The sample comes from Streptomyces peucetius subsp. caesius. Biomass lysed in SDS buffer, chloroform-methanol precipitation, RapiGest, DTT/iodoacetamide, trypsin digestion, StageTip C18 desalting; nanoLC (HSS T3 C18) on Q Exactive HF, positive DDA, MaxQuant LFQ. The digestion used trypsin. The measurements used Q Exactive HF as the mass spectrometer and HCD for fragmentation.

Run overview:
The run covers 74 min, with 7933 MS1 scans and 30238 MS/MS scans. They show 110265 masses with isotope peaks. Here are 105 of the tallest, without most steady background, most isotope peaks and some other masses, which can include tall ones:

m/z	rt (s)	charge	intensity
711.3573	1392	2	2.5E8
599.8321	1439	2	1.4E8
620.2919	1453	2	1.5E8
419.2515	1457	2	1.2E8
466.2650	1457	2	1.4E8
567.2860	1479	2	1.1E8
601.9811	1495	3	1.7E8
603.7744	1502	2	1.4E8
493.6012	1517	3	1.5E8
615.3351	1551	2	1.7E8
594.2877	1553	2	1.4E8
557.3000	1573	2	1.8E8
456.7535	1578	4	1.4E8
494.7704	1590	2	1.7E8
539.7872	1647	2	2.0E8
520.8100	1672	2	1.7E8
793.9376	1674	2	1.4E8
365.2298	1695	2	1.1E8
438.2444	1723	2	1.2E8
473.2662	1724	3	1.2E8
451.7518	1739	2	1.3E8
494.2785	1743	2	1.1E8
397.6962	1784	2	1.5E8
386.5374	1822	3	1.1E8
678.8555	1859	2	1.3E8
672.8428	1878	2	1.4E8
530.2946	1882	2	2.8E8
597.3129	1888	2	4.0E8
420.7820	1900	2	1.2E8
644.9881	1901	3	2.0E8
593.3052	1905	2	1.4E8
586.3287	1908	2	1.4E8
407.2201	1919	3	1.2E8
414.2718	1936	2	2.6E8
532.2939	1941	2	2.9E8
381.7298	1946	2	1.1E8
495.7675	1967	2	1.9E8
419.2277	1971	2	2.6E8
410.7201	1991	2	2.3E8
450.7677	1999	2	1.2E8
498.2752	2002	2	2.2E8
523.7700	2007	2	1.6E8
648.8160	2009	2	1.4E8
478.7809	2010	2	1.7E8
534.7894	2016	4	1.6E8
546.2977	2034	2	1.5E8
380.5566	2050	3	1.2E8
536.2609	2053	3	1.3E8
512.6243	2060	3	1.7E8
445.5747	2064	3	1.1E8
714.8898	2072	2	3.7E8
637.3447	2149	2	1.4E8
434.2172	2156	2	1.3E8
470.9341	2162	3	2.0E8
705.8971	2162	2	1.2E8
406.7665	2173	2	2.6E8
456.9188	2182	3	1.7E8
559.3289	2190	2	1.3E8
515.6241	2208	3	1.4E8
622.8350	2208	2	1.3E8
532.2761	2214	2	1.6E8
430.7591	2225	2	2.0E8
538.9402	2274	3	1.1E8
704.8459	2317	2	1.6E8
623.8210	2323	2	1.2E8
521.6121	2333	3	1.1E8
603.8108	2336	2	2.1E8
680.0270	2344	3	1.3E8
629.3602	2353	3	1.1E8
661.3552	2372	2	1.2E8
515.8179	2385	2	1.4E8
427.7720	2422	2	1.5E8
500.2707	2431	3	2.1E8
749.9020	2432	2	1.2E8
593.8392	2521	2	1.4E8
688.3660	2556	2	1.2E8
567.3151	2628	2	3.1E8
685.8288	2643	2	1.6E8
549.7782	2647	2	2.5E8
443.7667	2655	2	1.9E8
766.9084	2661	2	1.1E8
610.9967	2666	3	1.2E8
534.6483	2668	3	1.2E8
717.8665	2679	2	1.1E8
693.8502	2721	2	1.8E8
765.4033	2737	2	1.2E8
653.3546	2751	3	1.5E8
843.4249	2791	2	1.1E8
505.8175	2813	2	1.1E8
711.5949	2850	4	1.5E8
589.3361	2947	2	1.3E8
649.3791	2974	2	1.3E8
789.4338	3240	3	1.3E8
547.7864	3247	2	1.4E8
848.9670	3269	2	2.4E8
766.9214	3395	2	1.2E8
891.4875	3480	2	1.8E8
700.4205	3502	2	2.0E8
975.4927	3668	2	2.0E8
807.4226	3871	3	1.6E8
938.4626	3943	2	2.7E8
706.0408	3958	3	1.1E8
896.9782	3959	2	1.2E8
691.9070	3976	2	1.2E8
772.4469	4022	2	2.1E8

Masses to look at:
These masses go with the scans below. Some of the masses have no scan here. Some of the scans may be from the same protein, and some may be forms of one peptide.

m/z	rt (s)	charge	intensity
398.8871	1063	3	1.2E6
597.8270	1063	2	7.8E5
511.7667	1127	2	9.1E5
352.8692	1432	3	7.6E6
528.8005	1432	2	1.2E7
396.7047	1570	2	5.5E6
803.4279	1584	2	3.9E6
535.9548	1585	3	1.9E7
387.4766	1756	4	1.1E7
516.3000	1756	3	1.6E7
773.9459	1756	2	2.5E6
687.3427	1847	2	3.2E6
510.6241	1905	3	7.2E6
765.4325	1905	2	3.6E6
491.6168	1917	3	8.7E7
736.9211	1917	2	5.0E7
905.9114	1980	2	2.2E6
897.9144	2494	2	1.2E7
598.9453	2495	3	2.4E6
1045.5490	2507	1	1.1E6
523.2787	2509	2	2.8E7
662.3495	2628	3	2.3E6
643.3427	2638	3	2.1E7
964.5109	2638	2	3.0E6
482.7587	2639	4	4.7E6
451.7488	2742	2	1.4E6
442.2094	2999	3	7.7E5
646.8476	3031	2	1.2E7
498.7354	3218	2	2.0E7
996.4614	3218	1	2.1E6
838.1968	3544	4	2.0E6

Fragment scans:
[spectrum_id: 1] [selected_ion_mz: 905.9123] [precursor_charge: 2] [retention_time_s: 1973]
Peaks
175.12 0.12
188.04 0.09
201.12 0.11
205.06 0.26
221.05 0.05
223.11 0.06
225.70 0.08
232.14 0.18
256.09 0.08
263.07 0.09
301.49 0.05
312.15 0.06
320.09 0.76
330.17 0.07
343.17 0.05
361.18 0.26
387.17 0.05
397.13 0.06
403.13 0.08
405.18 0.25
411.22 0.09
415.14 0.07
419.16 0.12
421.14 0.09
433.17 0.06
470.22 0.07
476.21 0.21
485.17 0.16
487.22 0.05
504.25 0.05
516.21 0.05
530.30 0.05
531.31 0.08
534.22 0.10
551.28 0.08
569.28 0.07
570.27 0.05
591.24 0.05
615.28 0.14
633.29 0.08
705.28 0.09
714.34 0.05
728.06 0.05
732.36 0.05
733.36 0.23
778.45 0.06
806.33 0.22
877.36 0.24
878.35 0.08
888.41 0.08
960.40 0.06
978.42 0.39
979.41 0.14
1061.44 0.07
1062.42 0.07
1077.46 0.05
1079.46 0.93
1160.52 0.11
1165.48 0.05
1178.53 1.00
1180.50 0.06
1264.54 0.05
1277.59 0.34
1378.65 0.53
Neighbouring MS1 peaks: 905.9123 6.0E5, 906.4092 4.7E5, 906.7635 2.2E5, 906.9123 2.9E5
Putative peptide: GM(ox)DITVVTTATNDDEGR
Chance of being right: 99%
Close rivals: -
From: Large ribosomal subunit protein uL5 (rplE, A0ABY6IA52)
Peak identities:
* 175.12 = y1
* 201.12 = internal-TV
* 205.06 = b2
* 232.14 = y2
* 256.09 = b3-CH4SO
* 263.07 = internal-M(ox)D
* 312.15 = internal-DIT-H2O
* 320.09 = b3
* 330.17 = internal-DIT
* 343.17 = y3-H2O
* 361.18 = y3
* 405.18 = a4
* 433.17 = b4
* 470.22 = b5-CH4SO
* 476.21 = y4
* 516.21 = b5-H2O
* 534.22 = b5
* 591.24 = y5
* 615.28 = b6-H2O
* 633.29 = b6
* 705.28 = y6
* 732.36 = b7
* 806.33 = y7
* 877.36 = y8
* 960.40 = y9-H2O
* 978.42 = y9
* 1061.44 = y10-H2O
* 1062.42 = y10-NH3
* 1079.46 = y10
* 1160.52 = y11-H2O
* 1178.53 = y11
* 1277.59 = y12
* 1378.65 = y13

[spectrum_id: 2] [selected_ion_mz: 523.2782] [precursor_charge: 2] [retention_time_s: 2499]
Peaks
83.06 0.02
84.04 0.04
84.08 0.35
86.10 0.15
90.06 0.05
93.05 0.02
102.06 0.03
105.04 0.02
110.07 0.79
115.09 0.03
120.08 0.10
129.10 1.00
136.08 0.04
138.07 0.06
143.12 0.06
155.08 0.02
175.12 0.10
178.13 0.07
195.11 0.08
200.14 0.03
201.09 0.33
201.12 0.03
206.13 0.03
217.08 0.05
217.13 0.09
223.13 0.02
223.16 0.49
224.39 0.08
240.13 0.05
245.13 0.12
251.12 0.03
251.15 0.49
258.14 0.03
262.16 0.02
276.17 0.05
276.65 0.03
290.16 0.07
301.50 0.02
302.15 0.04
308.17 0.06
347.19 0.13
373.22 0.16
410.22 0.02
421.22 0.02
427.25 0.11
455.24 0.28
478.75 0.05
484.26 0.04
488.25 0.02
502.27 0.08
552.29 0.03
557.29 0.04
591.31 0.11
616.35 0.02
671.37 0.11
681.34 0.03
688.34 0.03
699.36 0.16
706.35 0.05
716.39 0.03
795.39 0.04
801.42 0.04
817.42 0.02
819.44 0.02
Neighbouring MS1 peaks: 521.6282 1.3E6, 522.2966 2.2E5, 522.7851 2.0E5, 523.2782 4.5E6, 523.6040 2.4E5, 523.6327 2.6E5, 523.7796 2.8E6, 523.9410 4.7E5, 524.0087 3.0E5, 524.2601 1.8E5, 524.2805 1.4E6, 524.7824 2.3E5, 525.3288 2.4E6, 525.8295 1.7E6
Putative peptide: HLGFPFKEA
Chance of being right: 99%
Close rivals: -
From: Large ribosomal subunit protein uL5 (rplE, A0ABY6IA52)
Peak identities:
* 84.04 = immonium E-H2O
* 84.08 = immonium K-NH3
* 86.10 = immonium L/I
* 90.06 = y1
* 102.06 = immonium E
* 110.07 = immonium H
* 120.08 = immonium F
* 201.09 = y2-H2O
* 217.13 = internal-FP-CO
* 223.16 = a2
* 240.13 = internal-KE-H2O
* 245.13 = internal-FP
* 251.15 = b2
* 258.14 = internal-KE
* 276.17 = internal-FK
* 276.65 = b5++
* 290.16 = b3-H2O
* 302.15 = internal-GFP
* 308.17 = b3
* 347.19 = y3
* 373.22 = internal-PFK
* 427.25 = a4
* 455.24 = b4
* 478.75 = b8++
* 502.27 = internal-PFKE
* 552.29 = b5
* 591.31 = y5
* 671.37 = a6
* 681.34 = b6-H2O
* 699.36 = b6

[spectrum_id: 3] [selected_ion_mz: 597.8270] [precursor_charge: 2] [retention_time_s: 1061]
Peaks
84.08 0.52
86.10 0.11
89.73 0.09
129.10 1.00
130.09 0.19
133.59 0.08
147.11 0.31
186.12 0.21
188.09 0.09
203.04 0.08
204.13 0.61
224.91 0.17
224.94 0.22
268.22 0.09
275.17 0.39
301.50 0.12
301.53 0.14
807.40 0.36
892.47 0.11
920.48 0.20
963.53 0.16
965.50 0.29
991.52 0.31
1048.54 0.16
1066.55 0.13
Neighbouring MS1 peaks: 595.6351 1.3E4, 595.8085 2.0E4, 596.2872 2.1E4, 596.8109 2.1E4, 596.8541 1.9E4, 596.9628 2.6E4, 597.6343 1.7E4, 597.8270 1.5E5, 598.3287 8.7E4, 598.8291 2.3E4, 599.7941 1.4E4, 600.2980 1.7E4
Putative peptide: TKYREEIAGK
Chance of being right: 99%
Close rivals: -
From: Large ribosomal subunit protein uL5 (rplE, A0ABY6IA52)
Peak identities:
* 84.08 = immonium K-NH3
* 86.10 = immonium L/I
* 129.10 = y1-H2O
* 130.09 = y1-NH3
* 147.11 = y1
* 186.12 = y2-H2O
* 204.13 = y2
* 275.17 = y3
* 807.40 = b6
* 920.48 = b7
* 963.53 = a8
* 965.50 = y8
* 991.52 = b8
* 1048.54 = b9

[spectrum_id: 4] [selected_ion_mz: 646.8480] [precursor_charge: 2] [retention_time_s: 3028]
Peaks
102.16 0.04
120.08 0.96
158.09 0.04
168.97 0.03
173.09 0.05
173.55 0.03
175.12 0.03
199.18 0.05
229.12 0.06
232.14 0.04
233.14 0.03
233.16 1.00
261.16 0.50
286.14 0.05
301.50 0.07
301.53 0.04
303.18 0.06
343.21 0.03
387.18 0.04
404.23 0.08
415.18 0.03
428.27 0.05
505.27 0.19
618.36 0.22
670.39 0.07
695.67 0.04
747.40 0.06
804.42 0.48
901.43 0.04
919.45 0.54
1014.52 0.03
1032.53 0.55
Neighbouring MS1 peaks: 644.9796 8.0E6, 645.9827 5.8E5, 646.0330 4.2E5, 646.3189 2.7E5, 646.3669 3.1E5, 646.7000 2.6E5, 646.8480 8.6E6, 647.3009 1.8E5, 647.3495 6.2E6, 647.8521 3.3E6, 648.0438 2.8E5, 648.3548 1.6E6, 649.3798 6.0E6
Putative peptide: FLLDGELTTAGR
Chance of being right: 99%
Close rivals: -
Peak identities:
* 120.08 = immonium F
* 158.09 = y1-NH3
* 173.09 = internal-TA
* 175.12 = y1
* 229.12 = internal-LD
* 232.14 = y2
* 233.16 = a2
* 261.16 = b2
* 286.14 = internal-LDG
* 303.18 = y3
* 404.23 = y4
* 415.18 = internal-LDGE
* 505.27 = y5
* 618.36 = y6
* 747.40 = y7
* 804.42 = y8
* 901.43 = y9-H2O
* 919.45 = y9
* 1014.52 = y10-H2O
* 1032.53 = y10

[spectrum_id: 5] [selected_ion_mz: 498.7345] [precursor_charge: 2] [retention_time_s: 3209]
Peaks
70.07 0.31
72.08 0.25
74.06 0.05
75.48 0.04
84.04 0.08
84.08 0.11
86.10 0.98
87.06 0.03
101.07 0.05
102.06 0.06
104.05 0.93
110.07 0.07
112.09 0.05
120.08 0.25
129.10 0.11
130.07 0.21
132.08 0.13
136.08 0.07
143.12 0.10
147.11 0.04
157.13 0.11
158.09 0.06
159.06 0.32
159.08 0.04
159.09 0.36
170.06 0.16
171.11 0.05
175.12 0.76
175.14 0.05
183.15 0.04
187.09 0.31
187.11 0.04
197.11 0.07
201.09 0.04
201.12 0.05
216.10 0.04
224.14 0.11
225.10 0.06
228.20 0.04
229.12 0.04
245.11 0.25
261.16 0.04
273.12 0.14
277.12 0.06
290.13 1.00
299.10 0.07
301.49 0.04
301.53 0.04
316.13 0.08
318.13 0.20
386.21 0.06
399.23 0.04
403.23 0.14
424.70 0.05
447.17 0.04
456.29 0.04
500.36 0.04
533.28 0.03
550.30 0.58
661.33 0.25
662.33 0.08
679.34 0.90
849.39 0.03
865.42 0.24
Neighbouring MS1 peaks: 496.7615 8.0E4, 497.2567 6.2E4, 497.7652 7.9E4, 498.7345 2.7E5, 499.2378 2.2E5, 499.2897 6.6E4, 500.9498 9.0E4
Putative peptide: MWEFLDR
Chance of being right: 99%
Close rivals: -
From: Large ribosomal subunit protein uL5 (rplE, A0ABY6IA52)
Peak identities:
* 84.04 = immonium E-H2O
* 86.10 = immonium L/I
* 102.06 = immonium E
* 104.05 = immonium M
* 112.09 = immonium R-NH3
* 120.08 = immonium F
* 158.09 = y1-NH3
* 159.09 = immonium W
* 175.12 = y1
* 201.12 = internal-LD-CO
* 229.12 = internal-LD
* 261.16 = internal-FL
* 273.12 = y2-NH3
* 277.12 = internal-EF
* 290.13 = a2
* 316.13 = internal-WE
* 318.13 = b2
* 386.21 = y3-NH3
* 403.23 = y3
* 424.70 = y6-NH3++
* 447.17 = b3
* 533.28 = y4-NH3
* 550.30 = y4
* 661.33 = y5-H2O
* 679.34 = y5
* 865.42 = y6

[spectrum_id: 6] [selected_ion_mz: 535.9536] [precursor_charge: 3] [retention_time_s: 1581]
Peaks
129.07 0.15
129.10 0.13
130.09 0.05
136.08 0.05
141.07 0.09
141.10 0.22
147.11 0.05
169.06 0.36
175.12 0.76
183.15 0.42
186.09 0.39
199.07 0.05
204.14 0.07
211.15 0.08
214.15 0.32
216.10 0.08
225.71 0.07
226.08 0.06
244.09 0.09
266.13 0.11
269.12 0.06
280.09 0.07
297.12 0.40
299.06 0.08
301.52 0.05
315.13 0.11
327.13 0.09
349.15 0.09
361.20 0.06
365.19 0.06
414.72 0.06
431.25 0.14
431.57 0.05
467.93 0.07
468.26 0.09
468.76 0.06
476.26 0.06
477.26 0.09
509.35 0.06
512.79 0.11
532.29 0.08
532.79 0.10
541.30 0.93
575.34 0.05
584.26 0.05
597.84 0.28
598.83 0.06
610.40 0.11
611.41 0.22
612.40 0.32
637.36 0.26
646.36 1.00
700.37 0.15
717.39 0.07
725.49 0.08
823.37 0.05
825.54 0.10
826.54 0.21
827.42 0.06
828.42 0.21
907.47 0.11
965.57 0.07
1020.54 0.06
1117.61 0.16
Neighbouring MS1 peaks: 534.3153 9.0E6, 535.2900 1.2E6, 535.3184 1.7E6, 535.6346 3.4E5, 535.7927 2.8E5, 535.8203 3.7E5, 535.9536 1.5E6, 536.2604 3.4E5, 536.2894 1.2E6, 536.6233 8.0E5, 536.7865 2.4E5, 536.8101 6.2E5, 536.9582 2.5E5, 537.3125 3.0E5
Putative peptide: EGQPIGAHVTLRGDR
Chance of being right: 99%
Close rivals: -
From: Large ribosomal subunit protein uL5 (rplE, A0ABY6IA52)
Peak identities:
* 129.07 = internal-GA
* 169.06 = b2-H2O
* 175.12 = y1
* 183.15 = internal-PI-CO
* 186.09 = internal-GQ
* 211.15 = internal-PI
* 266.13 = internal-GAH
* 297.12 = b3-H2O
* 315.13 = b3
* 365.19 = internal-GAHV
* 431.25 = y12+++
* 468.26 = y8-H2O++
* 468.76 = y8-NH3++
* 476.26 = internal-PIGAH
* 477.26 = y8++
* 512.79 = y9++
* 532.29 = y10-H2O++
* 532.79 = y10-NH3++
* 541.30 = y10++
* 597.84 = y11++
* 637.36 = y12-H2O++
* 646.36 = y12++
* 700.37 = y6-NH3

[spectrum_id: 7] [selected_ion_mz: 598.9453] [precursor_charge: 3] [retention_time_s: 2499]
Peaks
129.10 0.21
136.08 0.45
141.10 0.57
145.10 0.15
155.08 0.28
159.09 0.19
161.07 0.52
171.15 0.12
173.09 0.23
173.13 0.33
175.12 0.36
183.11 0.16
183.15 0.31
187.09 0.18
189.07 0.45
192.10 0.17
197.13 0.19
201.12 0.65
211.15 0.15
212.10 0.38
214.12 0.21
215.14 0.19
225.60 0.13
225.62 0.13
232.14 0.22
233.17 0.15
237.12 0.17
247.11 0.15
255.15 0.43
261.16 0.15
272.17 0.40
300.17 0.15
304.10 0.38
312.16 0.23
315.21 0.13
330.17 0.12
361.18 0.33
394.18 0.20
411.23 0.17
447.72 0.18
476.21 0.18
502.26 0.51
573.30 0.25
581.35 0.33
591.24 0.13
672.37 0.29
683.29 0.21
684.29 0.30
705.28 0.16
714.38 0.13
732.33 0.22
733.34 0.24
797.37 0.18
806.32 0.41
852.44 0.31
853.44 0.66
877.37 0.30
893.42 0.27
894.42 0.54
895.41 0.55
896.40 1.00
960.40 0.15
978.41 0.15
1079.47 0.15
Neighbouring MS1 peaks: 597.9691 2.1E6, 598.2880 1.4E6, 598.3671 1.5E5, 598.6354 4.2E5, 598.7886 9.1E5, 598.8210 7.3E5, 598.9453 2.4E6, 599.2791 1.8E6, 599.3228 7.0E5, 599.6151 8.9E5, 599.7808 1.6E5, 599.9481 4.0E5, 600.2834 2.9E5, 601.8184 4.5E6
Relative to scan 1, this peptide measures about 16.00 Da lighter. The peaks in common include that scan's y3, y4, y5, y6, y7, y8, y9 and y10. Moved by the same mass: that scan's b2 to 189.07, b3 to 304.10.
Putative peptide: GMDITVVTTATNDDEGR
Chance of being right: 99%
Close rivals: -
From: Large ribosomal subunit protein uL5 (rplE, A0ABY6IA52)
Peak identities:
* 161.07 = a2
* 175.12 = y1
* 189.07 = b2
* 232.14 = y2
* 304.10 = b3
* 312.16 = internal-DIT-H2O
* 330.17 = internal-DIT
* 361.18 = y3
* 476.21 = y4
* 591.24 = y5
* 705.28 = y6
* 806.32 = y7
* 877.37 = y8
* 960.40 = y9-H2O
* 978.41 = y9
* 1079.47 = y10

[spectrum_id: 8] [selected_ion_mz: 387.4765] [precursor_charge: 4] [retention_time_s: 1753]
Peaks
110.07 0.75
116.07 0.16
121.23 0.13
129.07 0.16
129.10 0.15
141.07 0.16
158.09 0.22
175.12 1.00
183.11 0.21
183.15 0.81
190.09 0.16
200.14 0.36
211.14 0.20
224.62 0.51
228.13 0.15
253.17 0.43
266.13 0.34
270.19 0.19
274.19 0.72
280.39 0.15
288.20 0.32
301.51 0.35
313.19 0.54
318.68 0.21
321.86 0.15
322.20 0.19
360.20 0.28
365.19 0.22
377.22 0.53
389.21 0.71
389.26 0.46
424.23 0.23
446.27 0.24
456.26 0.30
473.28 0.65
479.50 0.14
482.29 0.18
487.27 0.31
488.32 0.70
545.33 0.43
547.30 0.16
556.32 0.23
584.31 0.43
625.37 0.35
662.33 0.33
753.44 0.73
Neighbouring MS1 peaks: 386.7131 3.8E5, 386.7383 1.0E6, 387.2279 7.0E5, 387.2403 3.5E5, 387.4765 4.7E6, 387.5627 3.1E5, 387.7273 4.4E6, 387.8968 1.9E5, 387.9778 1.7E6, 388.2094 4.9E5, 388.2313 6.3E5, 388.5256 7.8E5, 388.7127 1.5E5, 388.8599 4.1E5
Putative peptide: LREGQPIGAHVTLR
Chance of being right: 99%
Close rivals: -
From: Large ribosomal subunit protein uL5 (rplE, A0ABY6IA52)
Peak identities:
* 110.07 = immonium H
* 129.07 = internal-GA
* 158.09 = y1-NH3
* 175.12 = y1
* 183.15 = internal-PI-CO
* 211.14 = internal-PI
* 253.17 = b2-NH3
* 266.13 = internal-GAH
* 270.19 = b2
* 288.20 = y2
* 313.19 = y5++
* 321.86 = y9+++
* 365.19 = internal-GAHV
* 377.22 = y7++
* 389.21 = b7-NH3++
* 389.26 = y3
* 456.26 = b4
* 473.28 = y9-H2O++
* 482.29 = y9++
* 488.32 = y4
* 556.32 = a5
* 584.31 = b5
* 625.37 = y5
* 753.44 = y7

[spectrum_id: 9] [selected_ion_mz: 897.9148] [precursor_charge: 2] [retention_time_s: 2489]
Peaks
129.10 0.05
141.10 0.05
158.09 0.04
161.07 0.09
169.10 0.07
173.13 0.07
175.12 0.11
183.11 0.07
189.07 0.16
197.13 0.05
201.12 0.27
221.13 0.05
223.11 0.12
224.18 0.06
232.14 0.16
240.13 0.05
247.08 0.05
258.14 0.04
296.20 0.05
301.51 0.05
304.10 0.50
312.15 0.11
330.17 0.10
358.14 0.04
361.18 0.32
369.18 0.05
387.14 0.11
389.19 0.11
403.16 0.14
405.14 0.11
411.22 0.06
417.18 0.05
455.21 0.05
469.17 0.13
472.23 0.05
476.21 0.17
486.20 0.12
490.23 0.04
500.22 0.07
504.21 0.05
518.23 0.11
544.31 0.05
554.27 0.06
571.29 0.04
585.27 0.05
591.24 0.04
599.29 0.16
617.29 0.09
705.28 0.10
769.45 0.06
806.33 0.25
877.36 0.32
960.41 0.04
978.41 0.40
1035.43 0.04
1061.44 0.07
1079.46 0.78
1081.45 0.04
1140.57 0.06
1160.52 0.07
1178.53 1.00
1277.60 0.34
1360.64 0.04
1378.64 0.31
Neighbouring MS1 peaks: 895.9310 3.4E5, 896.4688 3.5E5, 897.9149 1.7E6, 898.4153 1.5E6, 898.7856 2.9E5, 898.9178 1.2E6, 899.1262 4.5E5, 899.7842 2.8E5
The same neutral mass as scan 7, in a different charge state and at about the same time. Shared peaks include that scan's y3, y4, y5, y6, y7, y8, y9 and y10.
Putative peptide: GMDITVVTTATNDDEGR
Chance of being right: 99%
Close rivals: -
From: Large ribosomal subunit protein uL5 (rplE, A0ABY6IA52)
Peak identities:
* 158.09 = y1-NH3
* 161.07 = a2
* 173.13 = internal-TV-CO
* 175.12 = y1
* 183.11 = internal-TV-H2O
* 189.07 = b2
* 201.12 = internal-TV
* 232.14 = y2
* 247.08 = internal-MD
* 304.10 = b3
* 312.15 = internal-DIT-H2O
* 330.17 = internal-DIT
* 361.18 = y3
* 389.19 = a4
* 417.18 = b4
* 476.21 = y4
* 490.23 = a5
* 500.22 = b5-H2O
* 518.23 = b5
* 591.24 = y5
* 599.29 = b6-H2O
* 617.29 = b6
* 705.28 = y6
* 806.33 = y7
* 877.36 = y8
* 960.41 = y9-H2O
* 978.41 = y9
* 1061.44 = y10-H2O
* 1079.46 = y10
* 1160.52 = y11-H2O
* 1178.53 = y11
* 1277.60 = y12
* 1360.64 = y13-H2O
* 1378.64 = y13

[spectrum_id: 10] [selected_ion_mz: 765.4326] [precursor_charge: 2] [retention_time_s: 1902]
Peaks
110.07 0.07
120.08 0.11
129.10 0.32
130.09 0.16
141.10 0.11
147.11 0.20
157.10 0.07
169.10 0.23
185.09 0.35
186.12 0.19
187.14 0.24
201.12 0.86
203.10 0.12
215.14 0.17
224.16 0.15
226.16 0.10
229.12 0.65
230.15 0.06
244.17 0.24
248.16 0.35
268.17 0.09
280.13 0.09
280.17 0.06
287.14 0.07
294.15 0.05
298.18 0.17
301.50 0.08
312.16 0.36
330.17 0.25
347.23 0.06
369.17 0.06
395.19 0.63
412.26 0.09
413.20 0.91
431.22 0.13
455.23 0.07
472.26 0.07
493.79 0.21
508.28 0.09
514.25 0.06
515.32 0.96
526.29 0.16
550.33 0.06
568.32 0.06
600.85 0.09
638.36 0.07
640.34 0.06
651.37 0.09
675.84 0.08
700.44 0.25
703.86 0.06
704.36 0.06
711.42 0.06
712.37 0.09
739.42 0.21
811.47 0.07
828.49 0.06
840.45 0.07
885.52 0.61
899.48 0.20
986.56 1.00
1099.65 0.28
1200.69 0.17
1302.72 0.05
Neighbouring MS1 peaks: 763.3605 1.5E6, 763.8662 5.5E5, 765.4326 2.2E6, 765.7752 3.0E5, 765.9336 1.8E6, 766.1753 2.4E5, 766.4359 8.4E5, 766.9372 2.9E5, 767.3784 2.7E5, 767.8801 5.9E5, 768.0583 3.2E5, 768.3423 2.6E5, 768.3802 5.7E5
Putative peptide: DLTTITGQK(cam)PAVTK
Chance of being right: 90%
Close rivals: -
From: Large ribosomal subunit protein uL5 (rplE, A0ABY6IA52)
Peak identities:
* 129.10 = y1-H2O
* 130.09 = y1-NH3
* 141.10 = internal-PA-CO
* 147.11 = y1
* 169.10 = internal-PA
* 185.09 = internal-TT-H2O
* 187.14 = internal-LT-CO
* 201.12 = a2
* 203.10 = internal-TT
* 215.14 = internal-LT
* 229.12 = b2
* 230.15 = y2-H2O
* 248.16 = y2
* 268.17 = internal-PAV
* 287.14 = internal-TGQ
* 312.16 = b3-H2O
* 330.17 = b3
* 347.23 = y3
* 413.20 = b4-H2O
* 431.22 = b4
* 493.79 = y9++
* 508.28 = b9++
* 515.32 = y5
* 526.29 = b5-H2O
* 550.33 = y10++
* 600.85 = y11++
* 651.37 = y12++
* 700.44 = y6
* 811.47 = y7-NH3
* 828.49 = y7
* 885.52 = y8
* 986.56 = y9
* 1099.65 = y10
* 1200.69 = y11

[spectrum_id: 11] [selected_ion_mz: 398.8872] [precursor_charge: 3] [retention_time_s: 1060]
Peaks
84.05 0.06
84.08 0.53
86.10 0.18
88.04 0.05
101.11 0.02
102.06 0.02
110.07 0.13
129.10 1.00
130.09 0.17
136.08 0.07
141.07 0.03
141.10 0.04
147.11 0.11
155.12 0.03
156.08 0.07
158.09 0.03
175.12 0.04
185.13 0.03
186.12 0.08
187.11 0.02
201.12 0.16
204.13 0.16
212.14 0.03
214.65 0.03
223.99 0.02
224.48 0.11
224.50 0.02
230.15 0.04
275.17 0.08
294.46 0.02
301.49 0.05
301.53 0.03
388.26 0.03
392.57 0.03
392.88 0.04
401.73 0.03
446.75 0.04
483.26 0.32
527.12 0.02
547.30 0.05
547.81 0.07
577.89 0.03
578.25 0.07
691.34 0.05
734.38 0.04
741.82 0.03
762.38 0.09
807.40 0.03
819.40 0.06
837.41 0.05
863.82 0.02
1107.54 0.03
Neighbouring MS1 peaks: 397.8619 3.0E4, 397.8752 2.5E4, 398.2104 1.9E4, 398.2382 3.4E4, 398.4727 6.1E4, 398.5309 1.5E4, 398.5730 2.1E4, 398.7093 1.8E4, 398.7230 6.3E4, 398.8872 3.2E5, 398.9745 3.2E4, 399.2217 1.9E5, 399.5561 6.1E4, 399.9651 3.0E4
The same neutral mass as scan 3, in a different charge state and at about the same time. Shared peaks include scan 3's b6, y1, y2 and y3.
Putative peptide: TKYREEIAGK
Chance of being right: 99%
Close rivals: -
From: Large ribosomal subunit protein uL5 (rplE, A0ABY6IA52)
Peak identities:
* 84.05 = immonium E-H2O
* 84.08 = immonium K-NH3
* 86.10 = immonium L/I
* 101.11 = immonium K
* 102.06 = immonium E
* 129.10 = y1-H2O
* 130.09 = y1-NH3
* 136.08 = immonium Y
* 147.11 = y1
* 186.12 = y2-H2O
* 187.11 = y2-NH3
* 204.13 = y2
* 212.14 = b2-H2O
* 230.15 = b2
* 275.17 = y3
* 388.26 = y4
* 392.88 = precursor-H2O+++
* 401.73 = y7++
* 483.26 = y8++
* 547.30 = y9++
* 547.81 = y9++ M+1
* 578.25 = internal-YREE
* 807.40 = b6

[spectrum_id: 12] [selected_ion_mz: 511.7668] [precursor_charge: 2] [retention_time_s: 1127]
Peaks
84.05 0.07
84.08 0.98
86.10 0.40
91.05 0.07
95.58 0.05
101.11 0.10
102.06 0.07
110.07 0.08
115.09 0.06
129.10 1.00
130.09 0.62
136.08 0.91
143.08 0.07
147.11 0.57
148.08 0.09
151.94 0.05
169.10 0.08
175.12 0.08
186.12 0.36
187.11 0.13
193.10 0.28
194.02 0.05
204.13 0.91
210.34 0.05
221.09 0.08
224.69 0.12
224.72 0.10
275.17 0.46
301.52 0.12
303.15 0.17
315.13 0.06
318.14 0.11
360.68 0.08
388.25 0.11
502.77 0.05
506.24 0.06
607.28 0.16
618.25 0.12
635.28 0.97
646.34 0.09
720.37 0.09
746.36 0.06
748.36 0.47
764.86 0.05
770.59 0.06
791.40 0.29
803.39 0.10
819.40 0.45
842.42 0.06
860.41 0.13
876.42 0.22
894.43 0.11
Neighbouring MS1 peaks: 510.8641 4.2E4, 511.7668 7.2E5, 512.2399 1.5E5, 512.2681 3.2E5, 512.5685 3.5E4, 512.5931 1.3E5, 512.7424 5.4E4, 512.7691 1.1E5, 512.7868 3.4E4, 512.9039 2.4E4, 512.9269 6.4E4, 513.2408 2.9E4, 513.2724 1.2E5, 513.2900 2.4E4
Relative to scan 3, this peptide measures about 172.12 Da lighter. The peaks in common include scan 3's y1, y2 and y3. Moved by the same mass: scan 3's b6 to 635.28 (b4 here), b7 to 748.36 (b5 here), b8 to 819.40 (b6 here), b9 to 876.42 (b7 here).
Putative peptide: (cam)-YREEIAGK
Chance of being right: 90%
Close rivals: -
From: Large ribosomal subunit protein uL5 (rplE, A0ABY6IA52)
Peak identities:
* 84.05 = immonium E-H2O
* 84.08 = immonium K-NH3
* 86.10 = immonium L/I
* 101.11 = immonium K
* 102.06 = immonium E
* 129.10 = y1-H2O
* 130.09 = y1-NH3
* 136.08 = immonium Y
* 147.11 = y1
* 186.12 = y2-H2O
* 187.11 = y2-NH3
* 193.10 = a1
* 204.13 = y2
* 221.09 = b1
* 275.17 = y3
* 318.14 = b4++
* 388.25 = y4
* 506.24 = b3
* 607.28 = a4
* 618.25 = b4-NH3
* 635.28 = b4
* 646.34 = y6
* 748.36 = b5
* 791.40 = a6
* 819.40 = b6
* 876.42 = b7

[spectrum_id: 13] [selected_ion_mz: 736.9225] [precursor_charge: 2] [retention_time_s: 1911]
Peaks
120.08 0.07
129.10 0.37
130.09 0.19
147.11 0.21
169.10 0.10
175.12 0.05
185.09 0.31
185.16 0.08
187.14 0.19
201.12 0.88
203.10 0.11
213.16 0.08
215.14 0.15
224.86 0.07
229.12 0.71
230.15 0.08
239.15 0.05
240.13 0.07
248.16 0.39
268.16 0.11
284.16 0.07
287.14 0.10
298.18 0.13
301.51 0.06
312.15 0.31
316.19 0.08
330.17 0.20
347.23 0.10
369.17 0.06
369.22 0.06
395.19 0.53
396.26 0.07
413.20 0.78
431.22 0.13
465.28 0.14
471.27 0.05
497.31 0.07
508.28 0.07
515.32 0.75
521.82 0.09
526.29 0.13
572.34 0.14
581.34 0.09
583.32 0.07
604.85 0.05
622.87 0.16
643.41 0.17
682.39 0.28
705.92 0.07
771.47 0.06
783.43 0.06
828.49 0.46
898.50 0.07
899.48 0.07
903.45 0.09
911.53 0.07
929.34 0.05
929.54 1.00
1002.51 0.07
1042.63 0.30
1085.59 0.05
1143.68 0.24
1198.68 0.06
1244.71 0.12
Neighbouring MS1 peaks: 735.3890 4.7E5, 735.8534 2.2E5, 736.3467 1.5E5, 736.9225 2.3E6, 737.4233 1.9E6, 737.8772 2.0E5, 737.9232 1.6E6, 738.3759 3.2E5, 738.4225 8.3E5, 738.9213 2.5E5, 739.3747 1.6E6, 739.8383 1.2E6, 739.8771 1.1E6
Relative to scan 10, the neutral mass is about 57.02 Da lighter. Shared peaks include that scan's b2, b3, b4, y1, y2, y3 and y5. Moved by the same mass, divided by the ion's charge: scan 10's y6 to 643.41, y7 to 771.47, y8 to 828.49, y9 to 929.54, y9++ to 465.28.
Putative peptide: DLTTITGQKPAVTK
Chance of being right: 99%
Close rivals: -
From: Large ribosomal subunit protein uL5 (rplE, A0ABY6IA52)
Peak identities:
* 129.10 = y1-H2O
* 130.09 = y1-NH3
* 147.11 = y1
* 169.10 = internal-PA
* 185.09 = internal-TT-H2O
* 187.14 = internal-LT-CO
* 201.12 = a2
* 203.10 = internal-TT
* 215.14 = internal-LT
* 229.12 = b2
* 230.15 = y2-H2O
* 248.16 = y2
* 268.16 = internal-PAV
* 287.14 = internal-TGQ
* 298.18 = internal-LTT-H2O
* 312.15 = b3-H2O
* 316.19 = internal-LTT
* 330.17 = b3
* 347.23 = y3
* 396.26 = internal-KPAV
* 413.20 = b4-H2O
* 431.22 = b4
* 465.28 = y9++
* 497.31 = y5-H2O
* 515.32 = y5
* 521.82 = y10++
* 526.29 = b5-H2O
* 572.34 = y11++
* 622.87 = y12++
* 643.41 = y6
* 771.47 = y7
* 828.49 = y8
* 911.53 = y9-H2O
* 929.54 = y9
* 1042.63 = y10
* 1143.68 = y11
* 1244.71 = y12

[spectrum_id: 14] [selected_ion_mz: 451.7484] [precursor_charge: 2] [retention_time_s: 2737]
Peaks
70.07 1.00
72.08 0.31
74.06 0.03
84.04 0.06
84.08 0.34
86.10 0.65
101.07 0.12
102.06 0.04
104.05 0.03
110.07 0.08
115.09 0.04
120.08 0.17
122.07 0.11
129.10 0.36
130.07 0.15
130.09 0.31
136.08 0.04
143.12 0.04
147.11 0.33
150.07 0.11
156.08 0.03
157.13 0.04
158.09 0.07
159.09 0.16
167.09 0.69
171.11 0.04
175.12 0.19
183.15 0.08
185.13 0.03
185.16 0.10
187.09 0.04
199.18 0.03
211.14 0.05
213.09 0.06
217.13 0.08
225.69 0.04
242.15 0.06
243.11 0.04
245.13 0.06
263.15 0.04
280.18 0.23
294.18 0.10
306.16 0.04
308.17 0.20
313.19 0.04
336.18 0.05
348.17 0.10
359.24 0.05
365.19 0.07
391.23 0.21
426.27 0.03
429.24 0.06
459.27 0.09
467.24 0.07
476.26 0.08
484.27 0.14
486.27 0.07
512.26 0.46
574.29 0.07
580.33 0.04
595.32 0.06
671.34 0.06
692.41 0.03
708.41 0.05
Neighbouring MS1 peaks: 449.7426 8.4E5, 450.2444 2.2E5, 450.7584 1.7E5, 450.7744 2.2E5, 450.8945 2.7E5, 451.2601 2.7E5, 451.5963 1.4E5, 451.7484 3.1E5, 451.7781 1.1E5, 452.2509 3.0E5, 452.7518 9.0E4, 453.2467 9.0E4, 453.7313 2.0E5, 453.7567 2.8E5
Putative peptide: (cam)-HLGFPFK
Chance of being right: 75%
Close rivals: H(cam)LGFPFK, 15%
Same sequence; the site is what is uncertain.
From: Large ribosomal subunit protein uL5 (rplE, A0ABY6IA52)
Peak identities (best match):
* 70.07 = immonium P
* 84.08 = immonium K-NH3
* 86.10 = immonium L/I
* 110.07 = immonium H
* 120.08 = immonium F
* 129.10 = y1-H2O
* 130.09 = y1-NH3
* 143.12 = internal-LG-CO
* 147.11 = y1
* 167.09 = a1
* 171.11 = internal-LG
* 217.13 = internal-FP-CO
* 245.13 = internal-FP
* 280.18 = a2
* 294.18 = y2
* 308.17 = b2
* 365.19 = b3
* 391.23 = y3
* 484.27 = a4
* 512.26 = b4
* 595.32 = y5
* 708.41 = y6

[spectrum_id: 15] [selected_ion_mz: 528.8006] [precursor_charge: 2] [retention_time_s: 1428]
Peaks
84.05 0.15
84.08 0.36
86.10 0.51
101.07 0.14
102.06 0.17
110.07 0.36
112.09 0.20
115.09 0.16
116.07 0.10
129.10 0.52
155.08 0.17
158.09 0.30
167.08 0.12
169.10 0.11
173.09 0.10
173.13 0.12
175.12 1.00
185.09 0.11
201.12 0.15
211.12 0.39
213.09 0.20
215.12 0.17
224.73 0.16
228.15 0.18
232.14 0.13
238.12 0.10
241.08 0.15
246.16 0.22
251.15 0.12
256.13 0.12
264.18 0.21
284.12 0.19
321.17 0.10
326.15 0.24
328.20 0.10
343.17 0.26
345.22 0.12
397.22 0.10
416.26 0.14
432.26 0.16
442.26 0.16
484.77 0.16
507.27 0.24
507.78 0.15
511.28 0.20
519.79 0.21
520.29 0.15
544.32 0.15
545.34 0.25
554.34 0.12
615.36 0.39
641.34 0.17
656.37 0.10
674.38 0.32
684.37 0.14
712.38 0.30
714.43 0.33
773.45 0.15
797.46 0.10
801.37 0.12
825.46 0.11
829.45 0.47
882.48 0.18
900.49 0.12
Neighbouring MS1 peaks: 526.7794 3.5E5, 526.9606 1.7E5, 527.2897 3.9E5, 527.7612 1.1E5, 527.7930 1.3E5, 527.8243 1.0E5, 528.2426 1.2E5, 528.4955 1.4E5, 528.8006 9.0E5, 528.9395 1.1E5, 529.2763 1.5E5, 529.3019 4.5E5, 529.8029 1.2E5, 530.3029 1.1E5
Putative peptide: ARDVAQALGR
Chance of being right: 99%
Close rivals: -
From: Prephenate dehydrogenase (OGH68_01265, A0ABY6HZU7)
Peak identities:
* 84.05 = immonium Q-NH3
* 86.10 = immonium L/I
* 101.07 = immonium Q
* 112.09 = immonium R-NH3
* 158.09 = y1-NH3
* 175.12 = y1
* 211.12 = b2-NH3
* 215.12 = y2-NH3
* 232.14 = y2
* 321.17 = b6++
* 326.15 = b3-NH3
* 328.20 = y3-NH3
* 343.17 = b3
* 345.22 = y3
* 416.26 = y4
* 484.77 = y9-NH3++
* 519.79 = precursor-H2O++
* 520.29 = precursor-NH3++
* 544.32 = y5
* 615.36 = y6
* 641.34 = b6
* 712.38 = b7
* 714.43 = y7
* 797.46 = a8
* 825.46 = b8
* 829.45 = y8
* 882.48 = b9

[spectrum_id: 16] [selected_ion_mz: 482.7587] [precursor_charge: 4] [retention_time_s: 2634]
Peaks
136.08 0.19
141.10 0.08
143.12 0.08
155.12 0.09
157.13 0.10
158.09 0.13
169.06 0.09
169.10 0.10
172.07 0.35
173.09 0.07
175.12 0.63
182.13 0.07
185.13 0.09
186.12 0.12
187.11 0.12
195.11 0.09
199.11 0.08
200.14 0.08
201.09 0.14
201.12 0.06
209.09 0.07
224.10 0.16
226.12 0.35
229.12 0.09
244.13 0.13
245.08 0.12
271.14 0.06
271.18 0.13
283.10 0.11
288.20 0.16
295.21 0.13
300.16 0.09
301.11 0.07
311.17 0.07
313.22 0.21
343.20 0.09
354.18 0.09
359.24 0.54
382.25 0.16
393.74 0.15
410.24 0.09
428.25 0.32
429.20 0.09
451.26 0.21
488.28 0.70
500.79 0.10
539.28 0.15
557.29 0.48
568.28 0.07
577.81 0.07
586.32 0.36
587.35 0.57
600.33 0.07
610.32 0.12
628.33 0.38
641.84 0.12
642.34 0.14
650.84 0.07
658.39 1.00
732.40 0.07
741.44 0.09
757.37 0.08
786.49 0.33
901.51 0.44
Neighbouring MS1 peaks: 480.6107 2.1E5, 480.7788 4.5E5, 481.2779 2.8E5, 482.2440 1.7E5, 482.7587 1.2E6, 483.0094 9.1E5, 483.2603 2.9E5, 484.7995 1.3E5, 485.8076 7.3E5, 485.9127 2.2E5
Putative peptide: KALDEAEGNVDKAVEALR
Chance of being right: 99%
Close rivals: -
Peak identities:
* 157.13 = internal-AL-CO
* 158.09 = y1-NH3
* 172.07 = internal-GN
* 173.09 = internal-EA-CO
* 175.12 = y1
* 182.13 = b2-H2O
* 185.13 = internal-AL
* 200.14 = b2
* 201.09 = internal-EA
* 201.12 = internal-LD-CO
* 229.12 = internal-LD
* 244.13 = internal-DK
* 245.08 = internal-DE
* 271.14 = internal-GNV
* 271.18 = y2-NH3
* 283.10 = internal-EGN-H2O
* 288.20 = y2
* 295.21 = b3-H2O
* 300.16 = internal-ALD
* 301.11 = internal-EGN
* 313.22 = b3
* 359.24 = y3
* 393.74 = y7++
* 410.24 = b4-H2O
* 428.25 = b4
* 429.20 = internal-ALDE
* 488.28 = y4
* 500.79 = y9++
* 539.28 = b5-H2O
* 557.29 = b5
* 577.81 = y11-NH3++
* 586.32 = y11++
* 587.35 = y5
* 600.33 = a6
* 610.32 = b6-H2O
* 628.33 = b6
* 641.84 = y12-H2O++
* 642.34 = y12-H2O++ M+1
* 650.84 = y12++
* 658.39 = y6
* 757.37 = b7
* 786.49 = y7
* 901.51 = y8

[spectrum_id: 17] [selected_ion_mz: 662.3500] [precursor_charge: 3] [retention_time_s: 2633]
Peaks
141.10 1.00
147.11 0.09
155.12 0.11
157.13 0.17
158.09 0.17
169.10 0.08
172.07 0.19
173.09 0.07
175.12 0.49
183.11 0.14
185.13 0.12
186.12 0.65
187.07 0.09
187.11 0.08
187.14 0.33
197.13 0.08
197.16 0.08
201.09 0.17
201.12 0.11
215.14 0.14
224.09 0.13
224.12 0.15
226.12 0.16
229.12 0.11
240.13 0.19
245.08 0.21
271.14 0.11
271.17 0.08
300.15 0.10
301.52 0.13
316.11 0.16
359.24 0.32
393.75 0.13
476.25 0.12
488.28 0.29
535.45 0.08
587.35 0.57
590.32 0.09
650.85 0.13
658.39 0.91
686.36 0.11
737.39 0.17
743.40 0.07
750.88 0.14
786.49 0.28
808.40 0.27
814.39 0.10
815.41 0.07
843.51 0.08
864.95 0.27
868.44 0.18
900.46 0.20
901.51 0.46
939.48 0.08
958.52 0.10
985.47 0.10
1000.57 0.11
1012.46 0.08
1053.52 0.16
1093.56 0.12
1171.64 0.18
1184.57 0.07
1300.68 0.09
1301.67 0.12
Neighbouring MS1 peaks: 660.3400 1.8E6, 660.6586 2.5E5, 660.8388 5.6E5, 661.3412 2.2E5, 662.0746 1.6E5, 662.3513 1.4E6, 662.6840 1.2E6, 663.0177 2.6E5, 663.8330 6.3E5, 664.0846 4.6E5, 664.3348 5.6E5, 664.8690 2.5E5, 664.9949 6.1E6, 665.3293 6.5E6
Against scan 16, this peptide measures about 57.02 Da heavier. Shared peaks include scan 16's y3, y4, y5, y6, y7, y7++, y8 and y12++. Moved by the same mass: scan 16's b7 to 814.39.
Putative peptide: (cam)-KALDEAEGNVDKAVEALR
Chance of being right: 70%
Close rivals: K(cam)ALDEAEGNVDKAVEALR, 15%
Same sequence; the site is what is uncertain.
Peak identities (best match):
* 157.13 = internal-AL-CO
* 158.09 = y1-NH3
* 172.07 = internal-GN
* 173.09 = internal-EA-CO
* 175.12 = y1
* 185.13 = internal-AL
* 186.12 = b1
* 187.07 = internal-EG
* 201.09 = internal-EA
* 201.12 = internal-LD-CO
* 229.12 = internal-LD
* 240.13 = b2-NH3
* 245.08 = internal-DE
* 271.14 = internal-GNV
* 271.17 = y2-NH3
* 300.15 = internal-ALD
* 316.11 = internal-DEA
* 359.24 = y3
* 393.75 = y7++
* 488.28 = y4
* 587.35 = y5
* 650.85 = y12++
* 658.39 = y6
* 686.36 = y13++
* 750.88 = y14++
* 786.49 = y7
* 808.40 = y15++
* 814.39 = b7
* 864.95 = y16++
* 900.46 = y17++
* 901.51 = y8
* 985.47 = b9
* 1000.57 = y9
* 1171.64 = y11
* 1300.68 = y12
* 1301.67 = y12 M+1

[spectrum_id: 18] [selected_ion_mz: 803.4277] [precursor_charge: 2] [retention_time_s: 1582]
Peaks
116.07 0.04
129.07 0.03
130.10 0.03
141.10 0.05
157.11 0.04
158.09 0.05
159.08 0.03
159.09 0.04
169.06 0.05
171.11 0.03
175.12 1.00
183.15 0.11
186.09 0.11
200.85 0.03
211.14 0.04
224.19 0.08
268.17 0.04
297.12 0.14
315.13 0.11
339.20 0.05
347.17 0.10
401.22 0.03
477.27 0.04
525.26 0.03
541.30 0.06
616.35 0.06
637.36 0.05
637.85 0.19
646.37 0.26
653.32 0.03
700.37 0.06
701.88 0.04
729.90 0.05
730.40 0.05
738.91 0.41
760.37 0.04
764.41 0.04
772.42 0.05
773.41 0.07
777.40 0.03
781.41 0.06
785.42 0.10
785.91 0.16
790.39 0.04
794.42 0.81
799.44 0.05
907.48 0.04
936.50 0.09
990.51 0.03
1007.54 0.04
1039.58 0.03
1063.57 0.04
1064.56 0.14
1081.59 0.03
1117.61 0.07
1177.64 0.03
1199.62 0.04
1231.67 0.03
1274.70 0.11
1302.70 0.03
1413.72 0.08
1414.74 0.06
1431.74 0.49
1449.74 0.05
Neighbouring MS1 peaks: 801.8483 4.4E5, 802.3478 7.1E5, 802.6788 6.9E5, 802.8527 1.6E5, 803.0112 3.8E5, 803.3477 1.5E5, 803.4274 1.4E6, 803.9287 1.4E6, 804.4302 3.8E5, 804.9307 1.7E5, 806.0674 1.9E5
Same neutral mass as scan 6, at another charge and at about the same time. The peaks in common include scan 6's b3, y1, y8++, y10++ and y12++.
Putative peptide: EGQPIGAHVTLRGDR
Chance of being right: 99%
Close rivals: -
From: Large ribosomal subunit protein uL5 (rplE, A0ABY6IA52)
Peak identities:
* 129.07 = internal-GA
* 157.11 = y1-H2O
* 158.09 = y1-NH3
* 159.08 = a2
* 169.06 = b2-H2O
* 171.11 = internal-IG
* 175.12 = y1
* 183.15 = internal-PI-CO
* 186.09 = internal-GQ
* 211.14 = internal-PI
* 268.17 = internal-PIG
* 297.12 = b3-H2O
* 315.13 = b3
* 339.20 = internal-QPI
* 347.17 = y3
* 477.27 = y8++
* 525.26 = b5
* 541.30 = y10++
* 616.35 = y5
* 637.36 = y12-H2O++
* 637.85 = y12-NH3++
* 646.37 = y12++
* 653.32 = b7
* 700.37 = y6-NH3
* 701.88 = y13-NH3++
* 729.90 = y14-H2O++
* 730.40 = y14-NH3++
* 738.91 = y14++
* 790.39 = b8
* 794.42 = precursor-H2O++
* 799.44 = y7-NH3
* 936.50 = y8-NH3
* 990.51 = b10
* 1007.54 = y9-NH3
* 1063.57 = y10-H2O
* 1064.56 = y10-NH3
* 1081.59 = y10
* 1177.64 = y11-NH3
* 1274.70 = y12-NH3
* 1413.72 = b14-H2O
* 1431.74 = b14

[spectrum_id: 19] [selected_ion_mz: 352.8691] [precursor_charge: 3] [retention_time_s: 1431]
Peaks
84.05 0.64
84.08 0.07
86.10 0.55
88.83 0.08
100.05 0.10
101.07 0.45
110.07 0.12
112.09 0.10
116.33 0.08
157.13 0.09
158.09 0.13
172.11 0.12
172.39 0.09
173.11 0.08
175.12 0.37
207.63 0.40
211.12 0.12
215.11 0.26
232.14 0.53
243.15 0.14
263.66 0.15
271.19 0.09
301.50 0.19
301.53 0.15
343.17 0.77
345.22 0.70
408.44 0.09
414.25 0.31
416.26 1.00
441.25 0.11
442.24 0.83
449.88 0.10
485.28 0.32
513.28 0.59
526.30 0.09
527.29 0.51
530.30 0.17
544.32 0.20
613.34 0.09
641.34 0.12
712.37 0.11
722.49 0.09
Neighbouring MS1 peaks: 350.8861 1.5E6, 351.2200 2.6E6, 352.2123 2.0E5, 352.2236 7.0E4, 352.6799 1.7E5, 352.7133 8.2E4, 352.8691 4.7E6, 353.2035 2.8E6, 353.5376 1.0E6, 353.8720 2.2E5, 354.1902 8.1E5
The same neutral mass as scan 15, at another charge and at about the same time. Recurring here: scan 15's b3, b6, b7, y1, y2, y3, y4 and y5.
Putative peptide: ARDVAQALGR
Chance of being right: 99%
Close rivals: -
From: Prephenate dehydrogenase (OGH68_01265, A0ABY6HZU7)
Peak identities:
* 84.05 = immonium Q-NH3
* 86.10 = immonium L/I
* 101.07 = immonium Q
* 112.09 = immonium R-NH3
* 158.09 = y1-NH3
* 173.11 = y3++
* 175.12 = y1
* 211.12 = b2-NH3
* 215.11 = y2-NH3
* 232.14 = y2
* 343.17 = b3
* 345.22 = y3
* 414.25 = a4
* 416.26 = y4
* 442.24 = b4
* 485.28 = a5
* 513.28 = b5
* 527.29 = y5-NH3
* 544.32 = y5
* 613.34 = a6
* 641.34 = b6
* 712.37 = b7

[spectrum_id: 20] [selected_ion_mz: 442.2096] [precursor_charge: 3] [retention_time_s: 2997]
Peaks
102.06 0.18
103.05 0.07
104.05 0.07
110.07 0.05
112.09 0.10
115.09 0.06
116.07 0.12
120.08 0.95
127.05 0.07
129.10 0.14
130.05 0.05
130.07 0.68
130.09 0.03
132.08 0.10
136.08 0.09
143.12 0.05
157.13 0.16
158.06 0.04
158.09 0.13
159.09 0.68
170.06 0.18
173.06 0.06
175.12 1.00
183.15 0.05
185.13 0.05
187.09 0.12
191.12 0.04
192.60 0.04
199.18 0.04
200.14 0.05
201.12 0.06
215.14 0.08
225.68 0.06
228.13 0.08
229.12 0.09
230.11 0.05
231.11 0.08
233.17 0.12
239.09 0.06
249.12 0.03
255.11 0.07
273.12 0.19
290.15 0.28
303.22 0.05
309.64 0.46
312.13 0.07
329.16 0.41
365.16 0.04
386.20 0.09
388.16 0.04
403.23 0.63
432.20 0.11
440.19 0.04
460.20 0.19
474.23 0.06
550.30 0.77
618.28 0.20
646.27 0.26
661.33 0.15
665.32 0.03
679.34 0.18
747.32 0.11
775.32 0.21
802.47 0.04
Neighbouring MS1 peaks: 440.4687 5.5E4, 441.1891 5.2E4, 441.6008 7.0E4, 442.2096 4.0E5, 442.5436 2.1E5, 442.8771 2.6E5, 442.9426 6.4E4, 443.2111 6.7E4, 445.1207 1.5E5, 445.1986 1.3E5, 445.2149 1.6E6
Compared with scan 5, this peptide measures about 328.15 Da heavier. Recurring here: scan 5's y1, y3, y4 and y5. Moved by the same mass: that scan's b3 to 775.32 (b6 here).
Putative peptide: GDRMWEFLDR
Chance of being right: 99%
Close rivals: -
From: Large ribosomal subunit protein uL5 (rplE, A0ABY6IA52)
Peak identities:
* 102.06 = immonium E
* 104.05 = immonium M
* 112.09 = immonium R-NH3
* 120.08 = immonium F
* 158.09 = y1-NH3
* 159.09 = immonium W
* 173.06 = b2
* 175.12 = y1
* 201.12 = internal-LD-CO
* 229.12 = internal-LD
* 273.12 = y2-NH3
* 290.15 = y2
* 312.13 = b3-NH3
* 329.16 = b3
* 386.20 = y3-NH3
* 388.16 = b6++
* 403.23 = y3
* 432.20 = a4
* 460.20 = b4
* 474.23 = internal-RMW
* 550.30 = y4
* 661.33 = y5-H2O
* 679.34 = y5
* 747.32 = a6
* 775.32 = b6

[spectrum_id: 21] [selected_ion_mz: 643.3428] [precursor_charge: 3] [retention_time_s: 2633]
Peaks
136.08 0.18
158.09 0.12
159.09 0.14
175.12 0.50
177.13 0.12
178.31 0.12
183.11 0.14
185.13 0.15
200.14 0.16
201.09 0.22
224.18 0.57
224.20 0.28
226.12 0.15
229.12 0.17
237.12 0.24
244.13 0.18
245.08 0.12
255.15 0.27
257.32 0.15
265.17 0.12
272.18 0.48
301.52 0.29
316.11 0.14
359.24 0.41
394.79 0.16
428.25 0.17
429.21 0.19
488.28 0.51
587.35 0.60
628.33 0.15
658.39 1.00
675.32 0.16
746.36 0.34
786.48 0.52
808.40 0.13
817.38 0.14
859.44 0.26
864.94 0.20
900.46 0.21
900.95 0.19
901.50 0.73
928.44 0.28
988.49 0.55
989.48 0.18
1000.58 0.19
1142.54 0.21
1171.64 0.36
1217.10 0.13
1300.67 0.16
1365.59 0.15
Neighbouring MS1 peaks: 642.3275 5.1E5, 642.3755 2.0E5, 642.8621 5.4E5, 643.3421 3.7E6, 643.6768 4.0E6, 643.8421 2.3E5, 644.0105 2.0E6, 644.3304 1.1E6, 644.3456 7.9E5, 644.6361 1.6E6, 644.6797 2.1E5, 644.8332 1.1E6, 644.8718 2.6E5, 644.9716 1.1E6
The same neutral mass as scan 16, in a different charge state and at about the same time. Shared peaks include scan 16's b6, y1, y3, y4, y5, y6, y7 and y8.
Putative peptide: KALDEAEGNVDKAVEALR
Chance of being right: 99%
Close rivals: -
Peak identities:
* 158.09 = y1-NH3
* 175.12 = y1
* 183.11 = b2-NH3
* 185.13 = internal-AL
* 200.14 = b2
* 201.09 = internal-EA
* 229.12 = internal-LD
* 244.13 = internal-DK
* 245.08 = internal-DE
* 316.11 = internal-DEA
* 359.24 = y3
* 428.25 = b4
* 488.28 = y4
* 587.35 = y5
* 628.33 = b6
* 658.39 = y6
* 786.48 = y7
* 808.40 = y15++
* 864.94 = y16++
* 900.46 = y17++
* 901.50 = y8
* 928.44 = b9
* 1000.58 = y9
* 1142.54 = b11
* 1171.64 = y11
* 1300.67 = y12
Looks chimeric with: WIEIAC(cam)ATPAR, charge 2, m/z 644.33; its peaks: b3 429.21, y6 675.32, y7 746.36, y8 859.44, y9 988.49

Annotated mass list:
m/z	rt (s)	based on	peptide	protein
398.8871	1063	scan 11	TKYREEIAGK	rplE
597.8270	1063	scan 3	TKYREEIAGK	rplE
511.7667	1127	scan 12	(cam)-YREEIAGK	rplE
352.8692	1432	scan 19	ARDVAQALGR	Prephenate dehydrogenase (A0ABY6HZU7)
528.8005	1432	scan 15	ARDVAQALGR	Prephenate dehydrogenase (A0ABY6HZU7)
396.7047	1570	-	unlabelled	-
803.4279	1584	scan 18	EGQPIGAHVTLRGDR	rplE
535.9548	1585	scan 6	EGQPIGAHVTLRGDR	rplE
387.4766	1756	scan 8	LREGQPIGAHVTLR	rplE
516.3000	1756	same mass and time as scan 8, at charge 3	LREGQPIGAHVTLR	rplE
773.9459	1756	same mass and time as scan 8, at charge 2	LREGQPIGAHVTLR	rplE
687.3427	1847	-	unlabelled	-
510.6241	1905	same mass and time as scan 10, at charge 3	DLTTITGQK(cam)PAVTK	rplE
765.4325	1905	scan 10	DLTTITGQK(cam)PAVTK	rplE
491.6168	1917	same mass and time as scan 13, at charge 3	DLTTITGQKPAVTK	rplE
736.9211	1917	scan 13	DLTTITGQKPAVTK	rplE
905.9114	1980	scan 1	GM(ox)DITVVTTATNDDEGR	rplE
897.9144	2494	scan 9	GMDITVVTTATNDDEGR	rplE
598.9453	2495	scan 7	GMDITVVTTATNDDEGR	rplE
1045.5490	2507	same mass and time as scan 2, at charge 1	HLGFPFKEA	rplE
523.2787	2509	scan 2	HLGFPFKEA	rplE
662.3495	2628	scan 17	(cam)-KALDEAEGNVDKAVEALR (site uncertain)	-
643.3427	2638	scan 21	KALDEAEGNVDKAVEALR	-
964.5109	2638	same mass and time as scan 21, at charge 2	KALDEAEGNVDKAVEALR	-
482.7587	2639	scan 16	KALDEAEGNVDKAVEALR	-
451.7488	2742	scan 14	(cam)-HLGFPFK (site uncertain)	rplE
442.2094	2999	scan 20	GDRMWEFLDR	rplE
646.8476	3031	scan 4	FLLDGELTTAGR	-
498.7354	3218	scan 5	MWEFLDR	rplE
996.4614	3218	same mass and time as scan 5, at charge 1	MWEFLDR	rplE
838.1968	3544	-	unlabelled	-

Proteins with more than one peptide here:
- Scans 1, 2, 3, 5, 6, 7, 8, 9, 10, 11, 12, 13, 14, 18 and 20: 10 peptides of Large ribosomal subunit protein uL5 (rplE, A0ABY6IA52). These scans cover residues 11-20, 61-74, 84-107, 156-172 and 177-185 of its 185 residues.